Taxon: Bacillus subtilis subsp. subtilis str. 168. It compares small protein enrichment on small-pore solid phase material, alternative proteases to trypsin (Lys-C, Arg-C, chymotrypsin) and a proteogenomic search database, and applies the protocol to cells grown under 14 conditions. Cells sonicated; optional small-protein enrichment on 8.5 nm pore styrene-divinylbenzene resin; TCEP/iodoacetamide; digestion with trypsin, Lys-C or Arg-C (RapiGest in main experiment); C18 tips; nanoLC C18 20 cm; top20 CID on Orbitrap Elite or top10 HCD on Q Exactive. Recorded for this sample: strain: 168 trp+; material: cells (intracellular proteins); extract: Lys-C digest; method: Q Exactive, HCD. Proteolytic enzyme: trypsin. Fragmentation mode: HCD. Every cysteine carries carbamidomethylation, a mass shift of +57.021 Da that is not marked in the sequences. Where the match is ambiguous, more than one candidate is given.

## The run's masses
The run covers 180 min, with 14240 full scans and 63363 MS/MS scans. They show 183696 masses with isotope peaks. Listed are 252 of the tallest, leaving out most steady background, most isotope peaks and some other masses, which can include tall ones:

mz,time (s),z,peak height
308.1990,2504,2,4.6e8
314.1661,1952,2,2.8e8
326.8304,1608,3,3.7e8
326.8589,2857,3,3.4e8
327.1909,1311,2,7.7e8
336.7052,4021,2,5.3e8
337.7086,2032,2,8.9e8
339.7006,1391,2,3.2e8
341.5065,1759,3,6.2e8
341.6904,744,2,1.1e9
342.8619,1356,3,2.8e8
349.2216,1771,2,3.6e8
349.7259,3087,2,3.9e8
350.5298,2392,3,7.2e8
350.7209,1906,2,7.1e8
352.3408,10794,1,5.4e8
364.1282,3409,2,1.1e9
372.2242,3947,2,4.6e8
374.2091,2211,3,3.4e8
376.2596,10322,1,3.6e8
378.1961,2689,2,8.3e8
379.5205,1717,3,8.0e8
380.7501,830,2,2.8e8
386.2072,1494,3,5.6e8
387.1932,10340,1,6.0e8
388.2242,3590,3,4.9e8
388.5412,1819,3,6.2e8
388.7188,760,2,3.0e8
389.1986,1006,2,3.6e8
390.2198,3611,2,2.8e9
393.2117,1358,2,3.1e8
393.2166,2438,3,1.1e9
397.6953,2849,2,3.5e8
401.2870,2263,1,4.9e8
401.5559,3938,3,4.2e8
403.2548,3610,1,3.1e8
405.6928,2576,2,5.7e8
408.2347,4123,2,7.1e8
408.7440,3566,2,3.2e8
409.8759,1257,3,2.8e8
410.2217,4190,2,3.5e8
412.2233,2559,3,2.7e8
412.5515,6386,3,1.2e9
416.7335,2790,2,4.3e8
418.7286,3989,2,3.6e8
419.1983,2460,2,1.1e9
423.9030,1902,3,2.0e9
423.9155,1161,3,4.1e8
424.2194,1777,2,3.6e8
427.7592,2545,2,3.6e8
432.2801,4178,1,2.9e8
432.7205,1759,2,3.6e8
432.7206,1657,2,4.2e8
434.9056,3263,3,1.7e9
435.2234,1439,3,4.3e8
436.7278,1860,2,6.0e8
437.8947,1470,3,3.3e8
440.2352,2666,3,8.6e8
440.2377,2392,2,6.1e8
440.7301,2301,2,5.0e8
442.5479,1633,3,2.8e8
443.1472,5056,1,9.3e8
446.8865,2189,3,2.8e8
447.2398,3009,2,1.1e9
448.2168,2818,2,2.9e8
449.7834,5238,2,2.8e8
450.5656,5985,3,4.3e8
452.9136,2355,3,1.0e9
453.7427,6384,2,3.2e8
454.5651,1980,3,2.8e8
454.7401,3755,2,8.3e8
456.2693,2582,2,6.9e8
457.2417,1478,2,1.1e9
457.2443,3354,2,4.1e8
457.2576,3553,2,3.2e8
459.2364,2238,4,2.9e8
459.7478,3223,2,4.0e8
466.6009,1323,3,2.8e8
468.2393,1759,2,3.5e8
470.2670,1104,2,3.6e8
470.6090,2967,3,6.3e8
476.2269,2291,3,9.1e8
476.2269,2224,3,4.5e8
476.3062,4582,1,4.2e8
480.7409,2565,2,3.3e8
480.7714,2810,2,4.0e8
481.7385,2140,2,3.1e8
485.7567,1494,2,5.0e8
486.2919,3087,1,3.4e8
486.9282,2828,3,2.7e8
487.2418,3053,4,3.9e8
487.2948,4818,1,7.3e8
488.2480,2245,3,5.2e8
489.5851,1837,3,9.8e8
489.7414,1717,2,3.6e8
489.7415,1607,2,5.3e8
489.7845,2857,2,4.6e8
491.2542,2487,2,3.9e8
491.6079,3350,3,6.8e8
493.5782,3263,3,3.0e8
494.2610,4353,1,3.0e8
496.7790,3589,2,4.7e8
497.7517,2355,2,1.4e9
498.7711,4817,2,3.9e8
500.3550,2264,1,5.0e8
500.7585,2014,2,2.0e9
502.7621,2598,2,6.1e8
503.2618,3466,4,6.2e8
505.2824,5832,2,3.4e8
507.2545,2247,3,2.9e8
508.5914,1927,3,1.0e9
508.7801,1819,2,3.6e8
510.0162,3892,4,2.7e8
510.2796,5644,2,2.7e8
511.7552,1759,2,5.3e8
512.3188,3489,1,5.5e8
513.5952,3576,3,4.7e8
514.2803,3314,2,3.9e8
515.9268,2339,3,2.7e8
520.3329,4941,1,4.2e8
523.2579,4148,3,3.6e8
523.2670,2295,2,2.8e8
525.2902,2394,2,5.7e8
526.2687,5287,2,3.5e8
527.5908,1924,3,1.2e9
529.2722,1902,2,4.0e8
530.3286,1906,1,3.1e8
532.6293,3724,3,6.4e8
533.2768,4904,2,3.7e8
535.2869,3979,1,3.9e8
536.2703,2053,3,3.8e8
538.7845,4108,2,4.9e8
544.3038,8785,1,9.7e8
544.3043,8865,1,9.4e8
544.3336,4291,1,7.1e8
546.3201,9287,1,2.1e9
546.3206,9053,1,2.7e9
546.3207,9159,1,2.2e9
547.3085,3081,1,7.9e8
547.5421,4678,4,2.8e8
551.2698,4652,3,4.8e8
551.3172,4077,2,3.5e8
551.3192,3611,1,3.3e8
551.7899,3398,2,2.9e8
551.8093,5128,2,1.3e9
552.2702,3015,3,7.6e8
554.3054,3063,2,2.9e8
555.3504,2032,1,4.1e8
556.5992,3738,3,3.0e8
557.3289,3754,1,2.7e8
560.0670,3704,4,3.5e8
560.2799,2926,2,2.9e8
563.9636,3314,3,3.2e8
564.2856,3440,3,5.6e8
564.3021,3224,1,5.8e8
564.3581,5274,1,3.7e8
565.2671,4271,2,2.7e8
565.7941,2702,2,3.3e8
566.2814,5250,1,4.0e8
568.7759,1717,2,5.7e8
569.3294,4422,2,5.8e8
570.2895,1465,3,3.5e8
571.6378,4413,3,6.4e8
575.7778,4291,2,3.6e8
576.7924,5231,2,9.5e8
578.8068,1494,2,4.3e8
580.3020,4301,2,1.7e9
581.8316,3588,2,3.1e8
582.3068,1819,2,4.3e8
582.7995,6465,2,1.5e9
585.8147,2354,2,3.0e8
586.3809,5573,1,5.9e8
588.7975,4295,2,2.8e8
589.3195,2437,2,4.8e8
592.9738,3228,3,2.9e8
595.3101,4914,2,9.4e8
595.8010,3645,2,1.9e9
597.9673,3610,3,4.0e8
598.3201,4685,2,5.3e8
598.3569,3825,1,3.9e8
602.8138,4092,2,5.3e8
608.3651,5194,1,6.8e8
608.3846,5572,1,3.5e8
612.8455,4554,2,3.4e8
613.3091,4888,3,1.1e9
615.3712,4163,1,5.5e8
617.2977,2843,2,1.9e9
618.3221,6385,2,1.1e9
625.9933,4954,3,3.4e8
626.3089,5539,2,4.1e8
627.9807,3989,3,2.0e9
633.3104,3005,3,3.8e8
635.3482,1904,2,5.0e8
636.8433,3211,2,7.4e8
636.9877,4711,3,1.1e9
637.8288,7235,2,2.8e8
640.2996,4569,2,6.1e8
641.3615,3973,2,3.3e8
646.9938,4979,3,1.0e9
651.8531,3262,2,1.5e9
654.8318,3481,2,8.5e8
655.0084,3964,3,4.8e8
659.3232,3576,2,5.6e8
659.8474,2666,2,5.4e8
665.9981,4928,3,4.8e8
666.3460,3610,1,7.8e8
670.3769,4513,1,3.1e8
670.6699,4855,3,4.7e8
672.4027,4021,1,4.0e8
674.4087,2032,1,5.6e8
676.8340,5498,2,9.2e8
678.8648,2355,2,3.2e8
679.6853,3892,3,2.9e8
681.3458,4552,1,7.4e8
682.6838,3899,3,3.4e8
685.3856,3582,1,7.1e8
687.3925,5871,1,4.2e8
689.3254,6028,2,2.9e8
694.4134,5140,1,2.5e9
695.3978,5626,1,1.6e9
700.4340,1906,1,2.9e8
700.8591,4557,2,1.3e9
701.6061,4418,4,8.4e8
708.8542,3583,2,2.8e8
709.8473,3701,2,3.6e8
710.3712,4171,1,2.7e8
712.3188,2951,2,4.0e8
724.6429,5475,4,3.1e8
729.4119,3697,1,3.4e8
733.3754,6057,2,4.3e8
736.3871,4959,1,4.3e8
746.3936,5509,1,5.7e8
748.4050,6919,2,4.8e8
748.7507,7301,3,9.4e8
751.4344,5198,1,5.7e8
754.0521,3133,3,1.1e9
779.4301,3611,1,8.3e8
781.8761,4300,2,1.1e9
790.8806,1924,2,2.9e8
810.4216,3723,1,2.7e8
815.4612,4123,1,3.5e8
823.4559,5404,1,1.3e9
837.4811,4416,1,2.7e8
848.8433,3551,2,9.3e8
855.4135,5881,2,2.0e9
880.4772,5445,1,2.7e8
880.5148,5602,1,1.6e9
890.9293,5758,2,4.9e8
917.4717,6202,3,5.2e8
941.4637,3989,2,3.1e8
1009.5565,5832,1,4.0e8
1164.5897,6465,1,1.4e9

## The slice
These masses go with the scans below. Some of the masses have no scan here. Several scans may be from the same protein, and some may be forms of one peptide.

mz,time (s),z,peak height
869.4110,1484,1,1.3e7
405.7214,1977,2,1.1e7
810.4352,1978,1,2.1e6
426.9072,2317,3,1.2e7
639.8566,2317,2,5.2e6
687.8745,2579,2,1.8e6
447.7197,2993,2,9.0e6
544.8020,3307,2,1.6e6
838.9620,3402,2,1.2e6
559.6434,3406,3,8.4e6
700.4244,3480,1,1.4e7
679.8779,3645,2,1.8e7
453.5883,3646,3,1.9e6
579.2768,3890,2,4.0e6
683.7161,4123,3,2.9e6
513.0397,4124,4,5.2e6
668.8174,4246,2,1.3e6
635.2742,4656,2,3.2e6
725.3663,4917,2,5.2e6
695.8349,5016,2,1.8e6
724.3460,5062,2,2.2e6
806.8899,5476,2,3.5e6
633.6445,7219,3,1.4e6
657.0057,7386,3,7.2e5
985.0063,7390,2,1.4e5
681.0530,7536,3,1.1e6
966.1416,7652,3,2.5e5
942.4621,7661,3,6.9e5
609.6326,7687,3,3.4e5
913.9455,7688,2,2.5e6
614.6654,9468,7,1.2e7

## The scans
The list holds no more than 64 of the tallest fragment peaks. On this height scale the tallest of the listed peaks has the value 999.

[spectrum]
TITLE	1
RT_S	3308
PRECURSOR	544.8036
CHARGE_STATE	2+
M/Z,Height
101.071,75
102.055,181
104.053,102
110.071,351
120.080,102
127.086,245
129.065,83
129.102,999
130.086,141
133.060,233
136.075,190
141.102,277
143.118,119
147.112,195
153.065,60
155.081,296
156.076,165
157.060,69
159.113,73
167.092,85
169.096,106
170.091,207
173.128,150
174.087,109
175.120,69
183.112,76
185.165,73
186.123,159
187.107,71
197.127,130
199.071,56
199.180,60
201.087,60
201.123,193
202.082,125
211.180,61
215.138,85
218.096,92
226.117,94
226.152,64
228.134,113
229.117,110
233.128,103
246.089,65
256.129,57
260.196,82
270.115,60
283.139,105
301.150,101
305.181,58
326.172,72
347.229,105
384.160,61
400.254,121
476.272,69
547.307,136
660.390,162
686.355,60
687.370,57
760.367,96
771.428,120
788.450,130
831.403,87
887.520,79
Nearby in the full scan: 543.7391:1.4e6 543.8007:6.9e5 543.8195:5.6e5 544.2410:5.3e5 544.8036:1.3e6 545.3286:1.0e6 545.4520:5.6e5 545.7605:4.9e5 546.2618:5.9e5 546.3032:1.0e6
Ions assigned:
  147.112 y1
  260.196 y2
  347.229 y3
  476.272 y4
  547.307 y5
  660.390 y6
  788.450 y7
  887.520 y8
  202.082 b2
  301.150 b3
  129.102 y1-18
  130.086 y1-17
  771.428 y7-17
  283.139 b3-18
  174.087 a2
  101.071 imm. Q
  102.055 imm. E
Top hit: NSVQIAESLK [90%]

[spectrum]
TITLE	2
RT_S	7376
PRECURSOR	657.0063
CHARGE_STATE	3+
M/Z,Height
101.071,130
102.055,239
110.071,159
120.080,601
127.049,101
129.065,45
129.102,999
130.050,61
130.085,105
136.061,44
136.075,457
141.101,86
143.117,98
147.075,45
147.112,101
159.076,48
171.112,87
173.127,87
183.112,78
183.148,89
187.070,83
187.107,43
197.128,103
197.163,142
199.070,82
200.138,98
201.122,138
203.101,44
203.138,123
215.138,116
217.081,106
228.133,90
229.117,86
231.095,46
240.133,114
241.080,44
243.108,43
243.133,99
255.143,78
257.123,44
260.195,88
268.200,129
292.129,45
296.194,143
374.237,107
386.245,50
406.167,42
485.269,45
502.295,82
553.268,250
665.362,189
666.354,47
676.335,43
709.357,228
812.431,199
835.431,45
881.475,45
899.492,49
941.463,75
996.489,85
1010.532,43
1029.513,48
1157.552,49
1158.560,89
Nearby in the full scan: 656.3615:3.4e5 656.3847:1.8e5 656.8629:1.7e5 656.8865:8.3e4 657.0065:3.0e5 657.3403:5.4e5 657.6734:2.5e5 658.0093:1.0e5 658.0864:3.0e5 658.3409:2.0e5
Ions assigned:
  147.112 y1
  260.195 y2
  374.237 y3
  502.295 y4
  665.362 y5
  812.431 y6
  941.463 y7
  1157.552 y9
  899.492 b9
  129.102 y1-18
  130.085 y1-17
  485.269 y4-17
  243.133 y4-17^2
  881.475 b9-18
  1010.532 b10-18
  406.167 int(YQN)
  101.071 imm. Q
  102.055 imm. E
  120.080 imm. F
  136.075 imm. Y
Top hit: GGSVIRELSEEFYQNLK [99%]

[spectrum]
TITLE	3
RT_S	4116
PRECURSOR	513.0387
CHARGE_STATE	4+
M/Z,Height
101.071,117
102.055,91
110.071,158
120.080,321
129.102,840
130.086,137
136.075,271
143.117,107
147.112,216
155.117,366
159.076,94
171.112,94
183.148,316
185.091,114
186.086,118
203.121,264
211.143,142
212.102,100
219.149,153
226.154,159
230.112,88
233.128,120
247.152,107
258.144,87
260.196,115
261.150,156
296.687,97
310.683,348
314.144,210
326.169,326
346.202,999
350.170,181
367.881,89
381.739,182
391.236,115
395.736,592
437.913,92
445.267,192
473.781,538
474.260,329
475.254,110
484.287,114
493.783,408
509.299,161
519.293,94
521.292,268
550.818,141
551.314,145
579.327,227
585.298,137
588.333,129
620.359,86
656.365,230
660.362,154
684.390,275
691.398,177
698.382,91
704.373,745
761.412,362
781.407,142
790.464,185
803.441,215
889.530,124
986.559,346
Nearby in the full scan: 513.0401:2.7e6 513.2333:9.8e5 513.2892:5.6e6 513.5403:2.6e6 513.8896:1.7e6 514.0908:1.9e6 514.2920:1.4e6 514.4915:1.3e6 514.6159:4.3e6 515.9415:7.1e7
Ions assigned:
  147.112 y1
  260.196 y2
  391.236 y3
  519.293 y4
  704.373 y6
  803.441 y7
  521.292 b5
  261.150 b5^2
  620.359 b6
  310.683 b6^2
  691.398 b7
  346.202 b7^2
  790.464 b8
  395.736 b8^2
  889.530 b9
  445.267 b9^2
  473.781 b10^2
  509.299 b11^2
  588.333 b13^2
  129.102 y1-18
  130.086 y1-17
  550.818 b12-18^2
  551.314 b12-17^2
  579.327 b13-18^2
  143.117 int(GL-28)
  159.076 int(TG)
  171.112 int(GL)
  186.086 int(GQ)
  212.102 int(GAT-18)
  230.112 int(GAT)
  314.144 int(GQQ)
  101.071 imm. Q
  110.071 imm. H
Top hit: GRGLHVAVVGATGAVGQQMLK [99%]

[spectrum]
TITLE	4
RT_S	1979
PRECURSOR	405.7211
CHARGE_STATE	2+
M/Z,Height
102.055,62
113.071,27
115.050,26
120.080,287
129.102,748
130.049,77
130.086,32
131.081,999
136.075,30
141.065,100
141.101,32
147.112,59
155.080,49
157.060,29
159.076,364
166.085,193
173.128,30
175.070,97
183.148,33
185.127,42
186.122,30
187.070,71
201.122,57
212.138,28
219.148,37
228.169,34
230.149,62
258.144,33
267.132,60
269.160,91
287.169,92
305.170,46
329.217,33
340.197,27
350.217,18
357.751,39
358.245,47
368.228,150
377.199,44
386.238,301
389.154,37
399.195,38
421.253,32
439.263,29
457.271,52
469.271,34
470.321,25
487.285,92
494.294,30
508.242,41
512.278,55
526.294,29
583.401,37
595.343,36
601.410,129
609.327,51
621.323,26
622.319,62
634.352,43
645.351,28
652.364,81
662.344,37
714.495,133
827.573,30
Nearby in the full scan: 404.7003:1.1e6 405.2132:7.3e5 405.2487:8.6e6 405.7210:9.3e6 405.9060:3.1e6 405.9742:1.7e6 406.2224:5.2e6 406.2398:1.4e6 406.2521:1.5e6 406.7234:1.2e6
Ions assigned:
  166.085 y1
  267.132 y2
  494.294 y4
  595.343 y5
  652.364 y6
  159.076 b2
  645.351 b7
  634.352 y6-18
  141.065 b2-18
  526.294 b6-18
  131.081 a2
  269.160 int(GTK-18)
  287.169 int(GTK)
  329.217 int(TKV)
  386.238 int(GTKV)
  120.080 imm. F
Top hit: SAGTKVTF [98%]

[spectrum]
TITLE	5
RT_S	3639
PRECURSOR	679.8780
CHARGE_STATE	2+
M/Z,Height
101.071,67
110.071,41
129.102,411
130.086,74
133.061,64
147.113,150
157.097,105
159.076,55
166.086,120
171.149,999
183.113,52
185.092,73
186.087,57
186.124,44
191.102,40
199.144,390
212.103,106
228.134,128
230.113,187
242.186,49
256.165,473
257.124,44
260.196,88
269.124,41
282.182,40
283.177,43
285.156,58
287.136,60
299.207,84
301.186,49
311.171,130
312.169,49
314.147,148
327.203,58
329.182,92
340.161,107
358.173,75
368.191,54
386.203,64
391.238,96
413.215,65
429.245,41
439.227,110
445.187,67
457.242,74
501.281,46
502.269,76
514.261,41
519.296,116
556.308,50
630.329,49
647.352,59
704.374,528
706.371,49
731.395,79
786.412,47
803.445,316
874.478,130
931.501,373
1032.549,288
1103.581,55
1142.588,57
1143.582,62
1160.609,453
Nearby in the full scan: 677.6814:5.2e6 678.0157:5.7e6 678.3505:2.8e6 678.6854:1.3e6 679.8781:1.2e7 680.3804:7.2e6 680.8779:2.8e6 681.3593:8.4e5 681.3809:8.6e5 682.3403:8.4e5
Against scan 3, the neutral mass is about 690.38 Da lighter. Shared peaks include scan 3's y1, y2, y3, y4, y6 and y7. Moved by the same mass: that scan's b9 to 199.144 (b2 here).
Ions assigned:
  147.113 y1
  260.196 y2
  391.238 y3
  519.296 y4
  647.352 y5
  704.374 y6
  803.445 y7
  874.478 y8
  931.501 y9
  1032.549 y10
  1103.581 y11
  1160.609 y12
  199.144 b2
  256.165 b3
  327.203 b4
  556.308 b7
  129.102 y1-18
  130.086 y1-17
  242.186 y2-18
  501.281 y4-18
  502.269 y4-17
  630.329 y5-17
  786.412 y7-17
  1142.588 y12-18
  1143.582 y12-17
  171.149 a2
  299.207 a4
  157.097 int(VG)
  159.076 int(TG)
  186.087 int(GQ)
  212.103 int(GAT-18)
  228.134 int(VGA)
  230.113 int(GAT)
  257.124 int(QQ)
  285.156 int(VGQ)
  287.136 int(GATG)
  314.147 int(GQQ)
  329.182 int(VGAT)
  413.215 int(VGQQ)
  445.187 int(GQQM)
  101.071 imm. Q
Top hit: VVGATGAVGQQMLK [99%]

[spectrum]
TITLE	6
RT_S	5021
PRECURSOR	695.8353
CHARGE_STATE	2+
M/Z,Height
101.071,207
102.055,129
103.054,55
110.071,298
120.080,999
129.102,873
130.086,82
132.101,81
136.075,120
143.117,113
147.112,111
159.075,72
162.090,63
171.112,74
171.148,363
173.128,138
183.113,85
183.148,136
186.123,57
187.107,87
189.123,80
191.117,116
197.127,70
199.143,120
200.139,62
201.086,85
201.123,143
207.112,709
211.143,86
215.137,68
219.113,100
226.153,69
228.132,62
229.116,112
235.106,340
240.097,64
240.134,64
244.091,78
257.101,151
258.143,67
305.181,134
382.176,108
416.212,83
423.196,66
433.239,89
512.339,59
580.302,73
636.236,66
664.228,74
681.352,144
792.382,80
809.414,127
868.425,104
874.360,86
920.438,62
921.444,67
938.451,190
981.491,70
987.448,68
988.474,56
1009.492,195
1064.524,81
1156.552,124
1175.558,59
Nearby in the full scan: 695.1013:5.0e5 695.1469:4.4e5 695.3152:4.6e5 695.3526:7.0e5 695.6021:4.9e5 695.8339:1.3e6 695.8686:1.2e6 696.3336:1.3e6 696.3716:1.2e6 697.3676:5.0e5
Ions assigned:
  147.112 y1
  305.181 y3
  433.239 y4
  580.302 y5
  681.352 y6
  809.414 y7
  938.451 y8
  1009.492 y9
  1156.552 y10
  235.106 b2
  382.176 b3
  129.102 y1-18
  130.086 y1-17
  416.212 y4-17
  792.382 y7-17
  920.438 y8-18
  921.444 y8-17
  207.112 a2
  159.075 int(GT)
  191.117 int(FA-28)
  201.086 int(AE)
  219.113 int(FA)
  101.071 imm. Q
  102.055 imm. E
  120.080 imm. F
Top hit: SFFAEQTFQGTK [99%]

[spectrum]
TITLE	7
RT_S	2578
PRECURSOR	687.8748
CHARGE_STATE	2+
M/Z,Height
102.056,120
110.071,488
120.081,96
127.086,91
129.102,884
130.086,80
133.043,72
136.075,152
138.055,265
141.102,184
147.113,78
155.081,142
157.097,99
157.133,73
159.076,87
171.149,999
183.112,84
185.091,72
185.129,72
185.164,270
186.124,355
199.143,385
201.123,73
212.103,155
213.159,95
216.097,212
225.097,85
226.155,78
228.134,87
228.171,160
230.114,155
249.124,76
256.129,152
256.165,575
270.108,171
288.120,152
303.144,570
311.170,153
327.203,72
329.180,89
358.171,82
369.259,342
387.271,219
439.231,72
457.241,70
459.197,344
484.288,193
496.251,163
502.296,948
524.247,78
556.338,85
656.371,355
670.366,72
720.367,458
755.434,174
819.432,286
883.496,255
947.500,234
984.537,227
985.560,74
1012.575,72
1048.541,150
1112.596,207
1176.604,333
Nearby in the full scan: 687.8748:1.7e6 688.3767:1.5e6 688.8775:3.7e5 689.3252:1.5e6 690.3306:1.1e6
Relative to scan 5, this peptide measures about 15.99 Da heavier. Recurring here: scan 5's b2, b3, b4 and y1. Moved by the same mass: scan 5's y6 to 720.367, y7 to 819.432, y9 to 947.500, y10 to 1048.541, y12 to 1176.604.
Ions assigned:
  147.113 y1
  720.367 y6
  819.432 y7
  947.500 y9
  1048.541 y10
  1176.604 y12
  199.143 b2
  256.165 b3
  327.203 b4
  129.102 y1-18
  130.086 y1-17
  656.371 y6-64
  755.434 y7-64
  883.496 y9-64
  1112.596 y12-64
  171.149 a2
  228.171 a3
  212.103 int(GAT-18)
  228.134 int(VGA)
  230.114 int(GAT)
  329.180 int(VGAT)
Top hit: VVGATGAVGQQM(+15.99)LK [99%]

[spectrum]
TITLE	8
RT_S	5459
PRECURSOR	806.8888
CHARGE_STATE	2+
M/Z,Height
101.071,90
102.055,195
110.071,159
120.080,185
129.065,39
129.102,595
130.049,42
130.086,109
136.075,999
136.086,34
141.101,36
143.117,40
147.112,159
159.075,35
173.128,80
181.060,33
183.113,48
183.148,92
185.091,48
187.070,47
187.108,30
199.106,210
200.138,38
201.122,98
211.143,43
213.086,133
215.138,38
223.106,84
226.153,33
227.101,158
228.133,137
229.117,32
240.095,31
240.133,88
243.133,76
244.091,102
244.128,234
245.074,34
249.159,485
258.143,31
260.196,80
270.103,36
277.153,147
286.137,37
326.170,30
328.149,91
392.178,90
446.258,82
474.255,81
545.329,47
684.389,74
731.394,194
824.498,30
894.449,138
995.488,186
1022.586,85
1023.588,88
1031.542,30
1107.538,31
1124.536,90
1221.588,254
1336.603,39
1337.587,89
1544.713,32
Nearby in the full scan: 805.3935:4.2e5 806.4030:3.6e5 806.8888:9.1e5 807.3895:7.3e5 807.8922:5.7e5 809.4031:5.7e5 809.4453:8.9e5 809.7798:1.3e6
Ions assigned:
  147.112 y1
  260.196 y2
  446.258 y4
  545.329 y5
  731.394 y7
  894.449 y8
  995.488 y9
  1124.536 y10
  1221.588 y11
  1336.603 y12
  277.153 b2
  392.178 b3
  129.102 y1-18
  130.086 y1-17
  249.159 a2
  159.075 int(GE-28)
  185.091 int(DP-28)
  187.070 int(GE)
  199.106 int(PE-28)
  201.122 int(LD-28)
  213.086 int(DP)
  215.138 int(EI-28)
  227.101 int(PE)
  229.117 int(LD)
  243.133 int(EI)
  286.137 int(GEV)
  326.170 int(LDP)
  328.149 int(PET)
  102.055 imm. E
  136.075 imm. Y
Top hit: YLDPETYGEVGEIK [99%]

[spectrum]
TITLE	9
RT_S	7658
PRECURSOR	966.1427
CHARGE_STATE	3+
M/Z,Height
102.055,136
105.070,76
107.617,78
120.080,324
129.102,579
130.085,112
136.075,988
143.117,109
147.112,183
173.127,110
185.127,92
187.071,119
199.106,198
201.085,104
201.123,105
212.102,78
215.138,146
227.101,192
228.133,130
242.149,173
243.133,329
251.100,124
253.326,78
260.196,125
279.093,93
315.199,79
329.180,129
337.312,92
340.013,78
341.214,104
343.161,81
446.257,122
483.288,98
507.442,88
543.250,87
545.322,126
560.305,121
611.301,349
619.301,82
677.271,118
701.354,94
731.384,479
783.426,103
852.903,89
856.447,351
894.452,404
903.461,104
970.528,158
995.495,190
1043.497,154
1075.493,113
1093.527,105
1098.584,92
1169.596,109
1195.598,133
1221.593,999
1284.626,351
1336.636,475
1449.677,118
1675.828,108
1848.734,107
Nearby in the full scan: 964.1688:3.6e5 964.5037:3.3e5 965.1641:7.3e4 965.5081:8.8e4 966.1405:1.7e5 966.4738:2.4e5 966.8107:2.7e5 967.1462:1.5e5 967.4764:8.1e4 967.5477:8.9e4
Relative to scan 8, the neutral mass is about 1283.64 Da heavier. Shared peaks include that scan's y1, y2, y4, y5, y7, y8, y9 and y11. Moved by the same mass: that scan's b3 to 1675.828 (b17 here).
Ions assigned:
  147.112 y1
  260.196 y2
  446.257 y4
  545.322 y5
  731.384 y7
  894.452 y8
  995.495 y9
  1221.593 y11
  611.301 y11^2
  1336.636 y12
  242.149 b3
  329.180 b4
  856.447 b10
  1098.584 b12
  1169.596 b13
  1284.626 b14
  1675.828 b17
  129.102 y1-18
  130.085 y1-17
  173.127 int(IS-28)
  187.071 int(AD)
  199.106 int(PE-28)
  201.085 int(EA)
  201.123 int(IS)
  215.138 int(LE-28)
  227.101 int(PE)
  228.133 int(GGL)
  243.133 int(LE)
  341.214 int(GGLL)
  343.161 int(DGGL)
  677.271 int(PETYGE)
  102.055 imm. E
  136.075 imm. Y
Top hit: AGISGKDGGLLEADYLDPETYGEVGEIK [99%]

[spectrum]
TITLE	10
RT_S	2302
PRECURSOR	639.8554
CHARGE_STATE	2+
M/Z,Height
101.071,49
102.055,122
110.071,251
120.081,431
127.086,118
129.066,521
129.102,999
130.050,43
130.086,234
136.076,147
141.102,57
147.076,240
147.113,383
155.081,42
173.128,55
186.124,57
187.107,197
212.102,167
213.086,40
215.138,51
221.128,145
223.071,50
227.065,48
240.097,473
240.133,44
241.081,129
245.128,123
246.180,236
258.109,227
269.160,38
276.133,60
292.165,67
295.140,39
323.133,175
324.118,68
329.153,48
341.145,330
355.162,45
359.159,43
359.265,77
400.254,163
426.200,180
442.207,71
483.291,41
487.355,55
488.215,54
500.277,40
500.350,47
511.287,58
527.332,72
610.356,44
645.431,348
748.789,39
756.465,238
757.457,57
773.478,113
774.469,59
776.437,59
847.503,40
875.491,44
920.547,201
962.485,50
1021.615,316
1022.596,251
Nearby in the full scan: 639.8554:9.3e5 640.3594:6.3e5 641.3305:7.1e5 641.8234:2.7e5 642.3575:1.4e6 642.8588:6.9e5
Ions assigned:
  147.113 y1
  246.180 y2
  359.265 y3
  487.355 y4
  645.431 y6
  773.478 y7
  920.547 y8
  1021.615 y9
  258.109 b2
  359.159 b3
  129.102 y1-18
  130.086 y1-17
  756.465 y7-17
  240.097 b2-18
  241.081 b2-17
  341.145 b3-18
  488.215 b4-18
  102.055 a1
  276.133 int(FQ)
  400.254 int(GTKI)
  101.071 imm. Q
  120.081 imm. F
Top hit: EQTFQGTKIVK [99%]

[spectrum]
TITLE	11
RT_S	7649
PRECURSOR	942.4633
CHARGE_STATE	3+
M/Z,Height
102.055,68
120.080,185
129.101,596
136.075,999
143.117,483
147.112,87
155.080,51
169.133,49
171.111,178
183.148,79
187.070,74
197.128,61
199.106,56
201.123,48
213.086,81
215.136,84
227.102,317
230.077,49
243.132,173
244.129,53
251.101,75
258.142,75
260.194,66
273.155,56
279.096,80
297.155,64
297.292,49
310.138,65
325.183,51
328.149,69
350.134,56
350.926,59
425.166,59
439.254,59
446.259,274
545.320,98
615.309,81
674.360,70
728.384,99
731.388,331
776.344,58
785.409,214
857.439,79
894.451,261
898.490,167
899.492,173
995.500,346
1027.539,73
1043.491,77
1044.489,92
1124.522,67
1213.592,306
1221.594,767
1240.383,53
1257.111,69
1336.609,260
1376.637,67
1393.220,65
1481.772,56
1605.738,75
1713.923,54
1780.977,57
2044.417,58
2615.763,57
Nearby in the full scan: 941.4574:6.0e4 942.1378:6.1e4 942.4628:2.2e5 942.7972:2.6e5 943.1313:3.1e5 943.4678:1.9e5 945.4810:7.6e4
Relative to scan 9, this peptide measures about 71.04 Da lighter. Recurring here: scan 9's y2, y4, y5, y7, y8, y9, y11 and y12. Moved by the same mass: scan 9's b3 to 171.111 (b2 here), b4 to 258.142 (b3 here), b10 to 785.409 (b9 here), b12 to 1027.539 (b11 here), b14 to 1213.592 (b13 here).
Ions assigned:
  147.112 y1
  260.194 y2
  446.259 y4
  545.320 y5
  674.360 y6
  731.388 y7
  894.451 y8
  995.500 y9
  1124.522 y10
  1221.594 y11
  1336.609 y12
  171.111 b2
  258.142 b3
  615.309 b7
  785.409 b9
  898.490 b10
  1027.539 b11
  1213.592 b13
  1376.637 b14
  129.101 y1-18
  297.155 b4-18
  328.149 b8-17^2
  143.117 a2
  187.070 int(AD)
  199.106 int(PE-28)
  201.123 int(IS)
  213.086 int(DP)
  215.136 int(LE-28)
  227.102 int(PE)
  230.077 int(DGG)
  243.132 int(LE)
  244.129 int(KD)
  251.101 int(DY-28)
  273.155 int(SGK)
  279.096 int(DY)
  350.134 int(ADY)
  102.055 imm. E
  136.075 imm. Y
  899.492 b10 iso1
Top hit: GISGKDGGLLEADYLDPETYGEVGEIK [99%]

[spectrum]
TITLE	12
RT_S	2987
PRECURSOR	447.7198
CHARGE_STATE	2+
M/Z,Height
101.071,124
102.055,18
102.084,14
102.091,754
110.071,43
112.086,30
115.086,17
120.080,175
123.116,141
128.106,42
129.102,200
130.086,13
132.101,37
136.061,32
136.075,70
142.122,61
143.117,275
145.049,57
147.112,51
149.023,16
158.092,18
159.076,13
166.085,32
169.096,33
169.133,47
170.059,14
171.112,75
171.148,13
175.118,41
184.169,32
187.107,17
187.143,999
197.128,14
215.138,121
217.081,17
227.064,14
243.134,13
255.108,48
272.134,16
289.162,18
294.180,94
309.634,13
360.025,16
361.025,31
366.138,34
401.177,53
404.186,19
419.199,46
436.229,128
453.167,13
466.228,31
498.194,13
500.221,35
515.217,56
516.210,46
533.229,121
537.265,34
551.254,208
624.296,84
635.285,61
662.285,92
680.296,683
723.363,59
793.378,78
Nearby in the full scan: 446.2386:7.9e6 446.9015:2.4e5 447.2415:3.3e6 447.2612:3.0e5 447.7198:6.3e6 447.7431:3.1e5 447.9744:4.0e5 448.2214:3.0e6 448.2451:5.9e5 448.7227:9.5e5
Ions assigned:
  166.085 y1
  436.229 y3
  551.254 y4
  680.296 y5
  793.378 y6
  215.138 b2
  419.199 y3-17
  662.285 y5-18
  197.128 b2-18
  187.143 a2
  243.134 int(LE)
  272.134 int(DR)
  401.177 int(EDR)
  515.217 int(EDRN)
  102.055 imm. E
  112.086 imm. R-17
  120.080 imm. F
Top hit: TLEDRNF [99%]

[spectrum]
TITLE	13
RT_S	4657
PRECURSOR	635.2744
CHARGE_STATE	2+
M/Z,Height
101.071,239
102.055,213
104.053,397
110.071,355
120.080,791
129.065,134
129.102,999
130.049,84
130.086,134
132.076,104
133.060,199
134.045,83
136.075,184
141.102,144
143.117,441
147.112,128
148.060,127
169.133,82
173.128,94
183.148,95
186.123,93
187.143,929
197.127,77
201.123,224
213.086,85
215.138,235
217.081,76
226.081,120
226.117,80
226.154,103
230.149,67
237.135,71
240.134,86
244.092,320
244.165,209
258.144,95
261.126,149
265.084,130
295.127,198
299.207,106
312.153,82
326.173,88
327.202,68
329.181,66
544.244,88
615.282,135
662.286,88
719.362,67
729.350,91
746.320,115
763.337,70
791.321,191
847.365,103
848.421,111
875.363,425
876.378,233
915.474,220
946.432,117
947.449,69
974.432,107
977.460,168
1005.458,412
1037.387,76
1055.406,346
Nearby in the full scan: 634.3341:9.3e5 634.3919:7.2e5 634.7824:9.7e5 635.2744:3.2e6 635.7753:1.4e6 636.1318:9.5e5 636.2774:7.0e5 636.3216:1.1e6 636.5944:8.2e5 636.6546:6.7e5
Ions assigned:
  134.045 y1
  265.084 y2
  1055.406 y8
  215.138 b2
  729.350 b6
  1005.458 b8
  1037.387 y8-18
  197.127 b2-18
  326.173 b3-18
  187.143 a2
  977.460 a8
  102.055 imm. E
  104.053 imm. M
  120.080 imm. F
Top hit: TLEDRNFEMD [50%]

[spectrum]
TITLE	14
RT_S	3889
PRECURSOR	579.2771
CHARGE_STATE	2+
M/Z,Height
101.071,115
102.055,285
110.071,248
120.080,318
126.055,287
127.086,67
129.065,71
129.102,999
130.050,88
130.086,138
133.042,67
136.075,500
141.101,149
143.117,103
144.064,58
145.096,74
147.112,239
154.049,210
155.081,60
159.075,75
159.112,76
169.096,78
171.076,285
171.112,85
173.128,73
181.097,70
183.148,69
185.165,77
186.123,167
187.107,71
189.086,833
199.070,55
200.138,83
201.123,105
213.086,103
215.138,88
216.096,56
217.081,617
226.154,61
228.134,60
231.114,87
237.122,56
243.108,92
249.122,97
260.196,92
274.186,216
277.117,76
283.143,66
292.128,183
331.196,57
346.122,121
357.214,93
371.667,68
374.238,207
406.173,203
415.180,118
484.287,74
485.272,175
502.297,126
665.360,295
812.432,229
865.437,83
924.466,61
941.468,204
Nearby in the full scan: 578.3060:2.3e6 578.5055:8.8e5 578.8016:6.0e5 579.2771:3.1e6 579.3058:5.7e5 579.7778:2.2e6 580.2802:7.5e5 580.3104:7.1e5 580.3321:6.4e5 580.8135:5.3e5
Relative to scan 2, this peptide measures about 811.46 Da lighter. Shared peaks include that scan's y1, y2, y3, y4, y5, y6 and y7.
Ions assigned:
  147.112 y1
  260.196 y2
  374.238 y3
  502.297 y4
  665.360 y5
  812.432 y6
  941.468 y7
  217.081 b2
  346.122 b3
  129.102 y1-18
  130.086 y1-17
  357.214 y3-17
  484.287 y4-18
  485.272 y4-17
  199.070 b2-18
  189.086 a2
  200.138 int(NL-28)
  228.134 int(NL)
  243.108 int(QN)
  249.122 int(EF-28)
  277.117 int(EF)
  292.128 int(YQ)
  406.173 int(YQN)
  101.071 imm. Q
  102.055 imm. E
  120.080 imm. F
  136.075 imm. Y
Top hit: SEEFYQNLK [99%]

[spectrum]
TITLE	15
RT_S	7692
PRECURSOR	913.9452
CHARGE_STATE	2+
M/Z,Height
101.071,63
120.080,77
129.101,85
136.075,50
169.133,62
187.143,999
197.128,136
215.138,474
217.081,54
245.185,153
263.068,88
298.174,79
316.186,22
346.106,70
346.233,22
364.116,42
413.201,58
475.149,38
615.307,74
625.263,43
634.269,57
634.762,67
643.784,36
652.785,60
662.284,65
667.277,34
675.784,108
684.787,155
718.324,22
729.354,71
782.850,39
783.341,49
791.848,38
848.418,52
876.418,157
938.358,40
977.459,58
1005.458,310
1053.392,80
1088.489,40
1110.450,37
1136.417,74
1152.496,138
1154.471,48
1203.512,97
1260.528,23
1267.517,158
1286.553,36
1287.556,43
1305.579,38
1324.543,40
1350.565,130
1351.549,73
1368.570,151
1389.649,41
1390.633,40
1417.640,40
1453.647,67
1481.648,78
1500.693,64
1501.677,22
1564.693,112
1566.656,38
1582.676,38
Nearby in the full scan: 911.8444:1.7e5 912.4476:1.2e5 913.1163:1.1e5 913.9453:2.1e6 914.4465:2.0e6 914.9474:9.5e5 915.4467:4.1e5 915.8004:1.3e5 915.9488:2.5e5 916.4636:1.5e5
Ions assigned:
  245.185 y2
  346.233 y3
  215.138 b2
  615.307 b5
  729.354 b6
  876.418 b7
  1005.458 b8
  1152.496 b9
  1267.517 b10
  634.269 b10^2
  1368.570 b11
  684.787 b11^2
  1481.648 b12
  791.848 b13^2
  197.128 b2-18
  1088.489 b9-64
  625.263 b10-18^2
  1350.565 b11-18
  1351.549 b11-17
  675.784 b11-18^2
  1564.693 b13-18
  782.850 b13-18^2
  783.341 b13-17^2
  187.143 a2
  316.186 a3
  848.418 a7
  977.459 a8
  1453.647 a12
  217.081 int(DT)
  263.068 int(M(+15.99)D)
  346.106 int(M(+15.99)DT-18)
  364.116 int(M(+15.99)DT)
  120.080 imm. F
Top hit: TLEDRNFEM(+15.99)DTLTLL [99%]

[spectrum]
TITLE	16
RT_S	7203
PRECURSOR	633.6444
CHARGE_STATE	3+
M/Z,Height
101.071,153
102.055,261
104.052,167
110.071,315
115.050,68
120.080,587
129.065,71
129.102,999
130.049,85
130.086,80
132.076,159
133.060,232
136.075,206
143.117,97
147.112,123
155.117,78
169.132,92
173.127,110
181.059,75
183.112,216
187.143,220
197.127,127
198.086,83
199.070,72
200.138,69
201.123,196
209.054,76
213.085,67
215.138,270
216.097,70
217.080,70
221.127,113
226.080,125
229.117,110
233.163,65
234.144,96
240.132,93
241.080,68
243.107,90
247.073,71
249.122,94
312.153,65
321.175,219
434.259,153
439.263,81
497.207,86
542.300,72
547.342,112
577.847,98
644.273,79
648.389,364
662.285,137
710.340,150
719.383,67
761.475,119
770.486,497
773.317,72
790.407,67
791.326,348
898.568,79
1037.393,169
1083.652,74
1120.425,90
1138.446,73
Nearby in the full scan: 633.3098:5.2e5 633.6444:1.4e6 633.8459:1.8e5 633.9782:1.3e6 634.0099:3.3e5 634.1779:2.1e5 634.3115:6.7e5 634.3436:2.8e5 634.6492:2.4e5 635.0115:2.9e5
Ions assigned:
  147.112 y1
  234.144 y2
  321.175 y3
  434.259 y4
  547.342 y5
  648.389 y6
  761.475 y7
  662.285 b5
  791.326 b6
  1037.393 b8
  1138.446 b9
  129.102 y1-18
  130.086 y1-17
  497.207 b4-18
  644.273 b5-18
  773.317 b6-18
  1120.425 b9-18
  102.055 a1
  217.080 a2
  104.052 imm. M
  120.080 imm. F
Top hit: EDRNFEMDTLTLLSSK [99%]

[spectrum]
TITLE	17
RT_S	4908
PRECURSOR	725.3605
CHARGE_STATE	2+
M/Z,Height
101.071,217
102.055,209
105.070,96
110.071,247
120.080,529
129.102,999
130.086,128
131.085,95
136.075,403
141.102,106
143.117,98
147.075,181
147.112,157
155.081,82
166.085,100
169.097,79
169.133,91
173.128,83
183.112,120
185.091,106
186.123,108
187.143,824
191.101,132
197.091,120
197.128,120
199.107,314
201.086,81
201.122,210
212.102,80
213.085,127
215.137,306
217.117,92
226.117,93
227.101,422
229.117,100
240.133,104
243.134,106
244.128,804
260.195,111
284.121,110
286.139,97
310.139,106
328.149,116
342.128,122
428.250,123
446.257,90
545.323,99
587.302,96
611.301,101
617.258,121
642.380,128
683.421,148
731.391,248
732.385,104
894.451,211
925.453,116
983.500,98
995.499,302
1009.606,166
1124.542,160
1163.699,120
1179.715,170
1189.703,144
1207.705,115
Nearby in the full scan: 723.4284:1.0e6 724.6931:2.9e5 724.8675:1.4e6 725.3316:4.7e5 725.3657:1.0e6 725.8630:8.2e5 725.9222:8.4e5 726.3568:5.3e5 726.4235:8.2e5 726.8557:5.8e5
Compared with scan 8, this peptide measures about 163.06 Da lighter. Shared peaks include that scan's y1, y2, y4, y5, y7, y8, y9 and y10. Moved by the same mass: scan 8's b3 to 229.117 (b2 here).
Ions assigned:
  147.112 y1
  260.195 y2
  446.257 y4
  545.323 y5
  731.391 y7
  894.451 y8
  995.499 y9
  1124.542 y10
  611.301 y11^2
  229.117 b2
  129.102 y1-18
  130.086 y1-17
  428.250 y4-18
  201.122 a2
  286.139 int(GEV)
  310.139 int(PET-18)
  328.149 int(PET)
  342.128 int(DPE)
  102.055 imm. E
  136.075 imm. Y
Top hit: LDPETYGEVGEIK [99%]

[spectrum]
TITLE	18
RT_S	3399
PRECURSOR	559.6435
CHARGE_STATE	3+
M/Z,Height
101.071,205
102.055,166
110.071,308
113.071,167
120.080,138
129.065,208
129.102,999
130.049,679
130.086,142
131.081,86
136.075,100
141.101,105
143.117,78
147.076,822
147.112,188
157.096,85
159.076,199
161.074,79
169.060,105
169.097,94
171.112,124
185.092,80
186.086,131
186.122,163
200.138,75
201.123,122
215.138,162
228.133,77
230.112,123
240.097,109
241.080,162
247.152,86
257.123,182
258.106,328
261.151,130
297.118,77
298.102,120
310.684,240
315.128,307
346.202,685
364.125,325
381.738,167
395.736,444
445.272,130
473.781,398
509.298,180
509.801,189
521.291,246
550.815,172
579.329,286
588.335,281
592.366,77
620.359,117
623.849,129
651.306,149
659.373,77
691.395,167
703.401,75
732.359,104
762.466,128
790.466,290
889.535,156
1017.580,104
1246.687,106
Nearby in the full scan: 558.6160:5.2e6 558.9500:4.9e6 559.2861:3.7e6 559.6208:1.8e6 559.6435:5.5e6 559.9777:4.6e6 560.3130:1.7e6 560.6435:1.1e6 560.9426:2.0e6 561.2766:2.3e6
Compared with scan 3, this peptide measures about 372.22 Da lighter. Shared peaks include that scan's b7^2, b8, b8^2, b9, b9^2, b10^2, b11^2 and b13^2. Shifted by that mass: scan 3's y4 to 147.076 (y1 here).
Ions assigned:
  147.076 y1
  521.291 b5
  261.151 b5^2
  620.359 b6
  310.684 b6^2
  691.395 b7
  346.202 b7^2
  790.466 b8
  395.736 b8^2
  889.535 b9
  445.272 b9^2
  473.781 b10^2
  1017.580 b11
  509.298 b11^2
  588.335 b13^2
  1246.687 b14
  623.849 b14^2
  129.065 y1-18
  130.049 y1-17
  257.123 y2-18
  258.106 y2-17
  315.128 y3-17
  550.815 b12-18^2
  579.329 b13-18^2
  592.366 a6
  762.466 a8
  129.102 int(VG-28)
  131.081 int(TG-28)
  143.117 int(GL-28)
  157.096 int(VG)
  159.076 int(TG)
  171.112 int(GL)
  186.086 int(GQ)
  228.133 int(VGA)
  230.112 int(GAT)
  101.071 imm. Q
  110.071 imm. H
  509.801 b11^2 iso1
Top hit: GRGLHVAVVGATGAVGQQ [99%]

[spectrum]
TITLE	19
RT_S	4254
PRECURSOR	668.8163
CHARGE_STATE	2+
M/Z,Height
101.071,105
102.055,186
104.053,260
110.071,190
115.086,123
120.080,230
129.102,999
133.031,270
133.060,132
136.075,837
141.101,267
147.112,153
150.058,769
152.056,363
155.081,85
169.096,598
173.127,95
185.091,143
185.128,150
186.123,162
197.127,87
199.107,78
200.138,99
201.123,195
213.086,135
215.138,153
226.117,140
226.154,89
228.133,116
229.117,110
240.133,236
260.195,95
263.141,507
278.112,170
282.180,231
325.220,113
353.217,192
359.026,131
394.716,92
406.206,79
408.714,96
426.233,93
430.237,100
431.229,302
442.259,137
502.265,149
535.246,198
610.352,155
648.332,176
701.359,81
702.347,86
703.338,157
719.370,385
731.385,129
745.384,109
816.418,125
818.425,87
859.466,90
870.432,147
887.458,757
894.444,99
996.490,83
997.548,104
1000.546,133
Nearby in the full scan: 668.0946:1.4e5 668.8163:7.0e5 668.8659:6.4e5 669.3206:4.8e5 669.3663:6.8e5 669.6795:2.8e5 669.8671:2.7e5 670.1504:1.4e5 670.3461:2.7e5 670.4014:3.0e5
Against scan 17, the neutral mass is about 113.09 Da lighter. The peaks in common include that scan's y1, y2, y7 and y8.
Ions assigned:
  147.112 y1
  260.195 y2
  731.385 y7
  894.444 y8
  213.086 b2
  129.102 y1-18
  185.091 a2
  102.055 imm. E
  136.075 imm. Y
Top hit: DPETYGEVGEIK [60%]

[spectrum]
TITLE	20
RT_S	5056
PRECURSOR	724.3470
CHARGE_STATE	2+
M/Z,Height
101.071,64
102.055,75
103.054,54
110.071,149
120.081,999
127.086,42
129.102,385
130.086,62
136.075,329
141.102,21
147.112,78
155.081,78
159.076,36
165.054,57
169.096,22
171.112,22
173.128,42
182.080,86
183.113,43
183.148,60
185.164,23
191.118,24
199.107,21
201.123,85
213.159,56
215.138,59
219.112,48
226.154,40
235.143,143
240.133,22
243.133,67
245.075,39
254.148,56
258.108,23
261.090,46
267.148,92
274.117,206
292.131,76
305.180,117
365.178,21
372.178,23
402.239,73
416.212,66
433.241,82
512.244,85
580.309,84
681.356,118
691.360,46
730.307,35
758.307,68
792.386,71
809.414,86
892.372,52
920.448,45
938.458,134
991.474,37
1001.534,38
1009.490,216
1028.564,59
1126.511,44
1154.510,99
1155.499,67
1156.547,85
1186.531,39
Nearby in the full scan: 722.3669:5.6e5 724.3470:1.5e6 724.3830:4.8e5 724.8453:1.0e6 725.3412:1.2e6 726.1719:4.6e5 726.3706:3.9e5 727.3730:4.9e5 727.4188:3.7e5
Compared with scan 6, this peptide measures about 57.02 Da heavier. Shared peaks include that scan's y3, y4, y5, y6, y7, y8, y9 and y10. Moved by the same mass: scan 6's b2 to 292.131 (b3 here).
Ions assigned:
  147.112 y1
  305.180 y3
  433.241 y4
  580.309 y5
  681.356 y6
  809.414 y7
  938.458 y8
  1009.490 y9
  1156.547 y10
  292.131 b3
  129.102 y1-18
  130.086 y1-17
  416.212 y4-17
  792.386 y7-17
  920.448 y8-18
  991.474 y9-18
  274.117 b3-18
  159.076 int(GT)
  191.118 int(FA-28)
  219.112 int(FA)
  258.108 int(EQ)
  101.071 imm. Q
  102.055 imm. E
  120.081 imm. F
Top hit: GSFFAEQTFQGTK [99%]

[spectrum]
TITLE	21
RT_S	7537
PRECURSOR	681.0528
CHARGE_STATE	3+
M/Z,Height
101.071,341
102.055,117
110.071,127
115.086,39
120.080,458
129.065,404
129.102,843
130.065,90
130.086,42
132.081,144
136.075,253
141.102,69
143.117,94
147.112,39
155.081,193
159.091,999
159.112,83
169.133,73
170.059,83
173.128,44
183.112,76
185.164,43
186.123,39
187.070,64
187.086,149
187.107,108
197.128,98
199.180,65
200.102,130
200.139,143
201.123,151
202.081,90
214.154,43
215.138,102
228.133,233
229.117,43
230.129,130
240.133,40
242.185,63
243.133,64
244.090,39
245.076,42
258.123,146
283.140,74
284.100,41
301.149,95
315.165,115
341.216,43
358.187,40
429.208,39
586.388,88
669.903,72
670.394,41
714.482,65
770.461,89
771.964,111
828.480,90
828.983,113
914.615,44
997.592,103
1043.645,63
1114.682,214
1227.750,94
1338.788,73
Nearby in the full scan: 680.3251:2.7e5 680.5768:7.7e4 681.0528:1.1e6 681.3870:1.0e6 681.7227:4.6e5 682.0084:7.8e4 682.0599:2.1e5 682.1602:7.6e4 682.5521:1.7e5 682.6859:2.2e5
Ions assigned:
  586.388 y5
  714.482 y6
  914.615 y8
  1043.645 y9
  1114.682 y10
  1227.750 y11
  828.480 y15^2
  129.065 b2
  200.102 b3
  1338.788 y12-17
  669.903 y12-17^2
  101.071 a2
  283.140 int(NSV-18)
  301.149 int(NSV)
  315.165 int(SVQ)
  341.216 int(VQI)
  429.208 int(NSVQ)
  102.055 imm. E
  159.091 imm. W
  828.983 y15^2 iso1
Top hit: GAAWNSVQIAESLKKLNLV [99%]

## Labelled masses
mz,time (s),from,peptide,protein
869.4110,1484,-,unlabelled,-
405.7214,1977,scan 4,SAGTKVTF,asd
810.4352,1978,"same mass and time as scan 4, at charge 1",SAGTKVTF,asd
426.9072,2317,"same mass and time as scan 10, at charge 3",EQTFQGTKIVK,argB
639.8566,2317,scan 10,EQTFQGTKIVK,argB
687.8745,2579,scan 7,VVGATGAVGQQM(+15.99)LK,asd
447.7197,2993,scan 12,TLEDRNF,asd
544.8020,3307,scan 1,NSVQIAESLK,asd
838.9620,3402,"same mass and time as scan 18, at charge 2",GRGLHVAVVGATGAVGQQ,asd
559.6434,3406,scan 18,GRGLHVAVVGATGAVGQQ,asd
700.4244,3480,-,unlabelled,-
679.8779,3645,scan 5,VVGATGAVGQQMLK,asd
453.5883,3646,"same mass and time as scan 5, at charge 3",VVGATGAVGQQMLK,asd
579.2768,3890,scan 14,SEEFYQNLK,argB
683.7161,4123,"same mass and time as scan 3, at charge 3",GRGLHVAVVGATGAVGQQMLK,asd
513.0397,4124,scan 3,GRGLHVAVVGATGAVGQQMLK,asd
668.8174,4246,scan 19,DPETYGEVGEIK (uncertain),"argB, if the peptide is right"
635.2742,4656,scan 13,TLEDRNFEMD (uncertain),"asd, if the peptide is right"
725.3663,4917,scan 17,LDPETYGEVGEIK,argB
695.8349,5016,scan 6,SFFAEQTFQGTK,argB
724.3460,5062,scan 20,GSFFAEQTFQGTK,argB
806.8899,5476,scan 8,YLDPETYGEVGEIK,argB
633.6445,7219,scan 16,EDRNFEMDTLTLLSSK,asd
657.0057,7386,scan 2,GGSVIRELSEEFYQNLK,argB
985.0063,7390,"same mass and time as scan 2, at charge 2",GGSVIRELSEEFYQNLK,argB
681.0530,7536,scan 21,GAAWNSVQIAESLKKLNLV,asd
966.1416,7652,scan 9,AGISGKDGGLLEADYLDPETYGEVGEIK,argB
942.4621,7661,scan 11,GISGKDGGLLEADYLDPETYGEVGEIK,argB
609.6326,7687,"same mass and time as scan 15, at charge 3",TLEDRNFEM(+15.99)DTLTLL,asd
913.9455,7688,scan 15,TLEDRNFEM(+15.99)DTLTLL,asd
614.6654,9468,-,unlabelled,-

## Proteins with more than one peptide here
- Scans 1, 3, 4, 5, 7, 12, 15, 16, 18 and 21: 9 peptides of Aspartate-semialdehyde dehydrogenase (asd, Q04797). These scans cover residues 2-40, 42-49 and 328-346 of its 346 residues. Scan 13 may belong here too.
- Scans 2, 6, 8, 9, 10, 11, 14, 17 and 20: 9 peptides of Acetylglutamate kinase (argB, P68729). These scans cover residues 10-26, 97-124 and 237-252 of its 258 residues. Scan 19 may belong here too.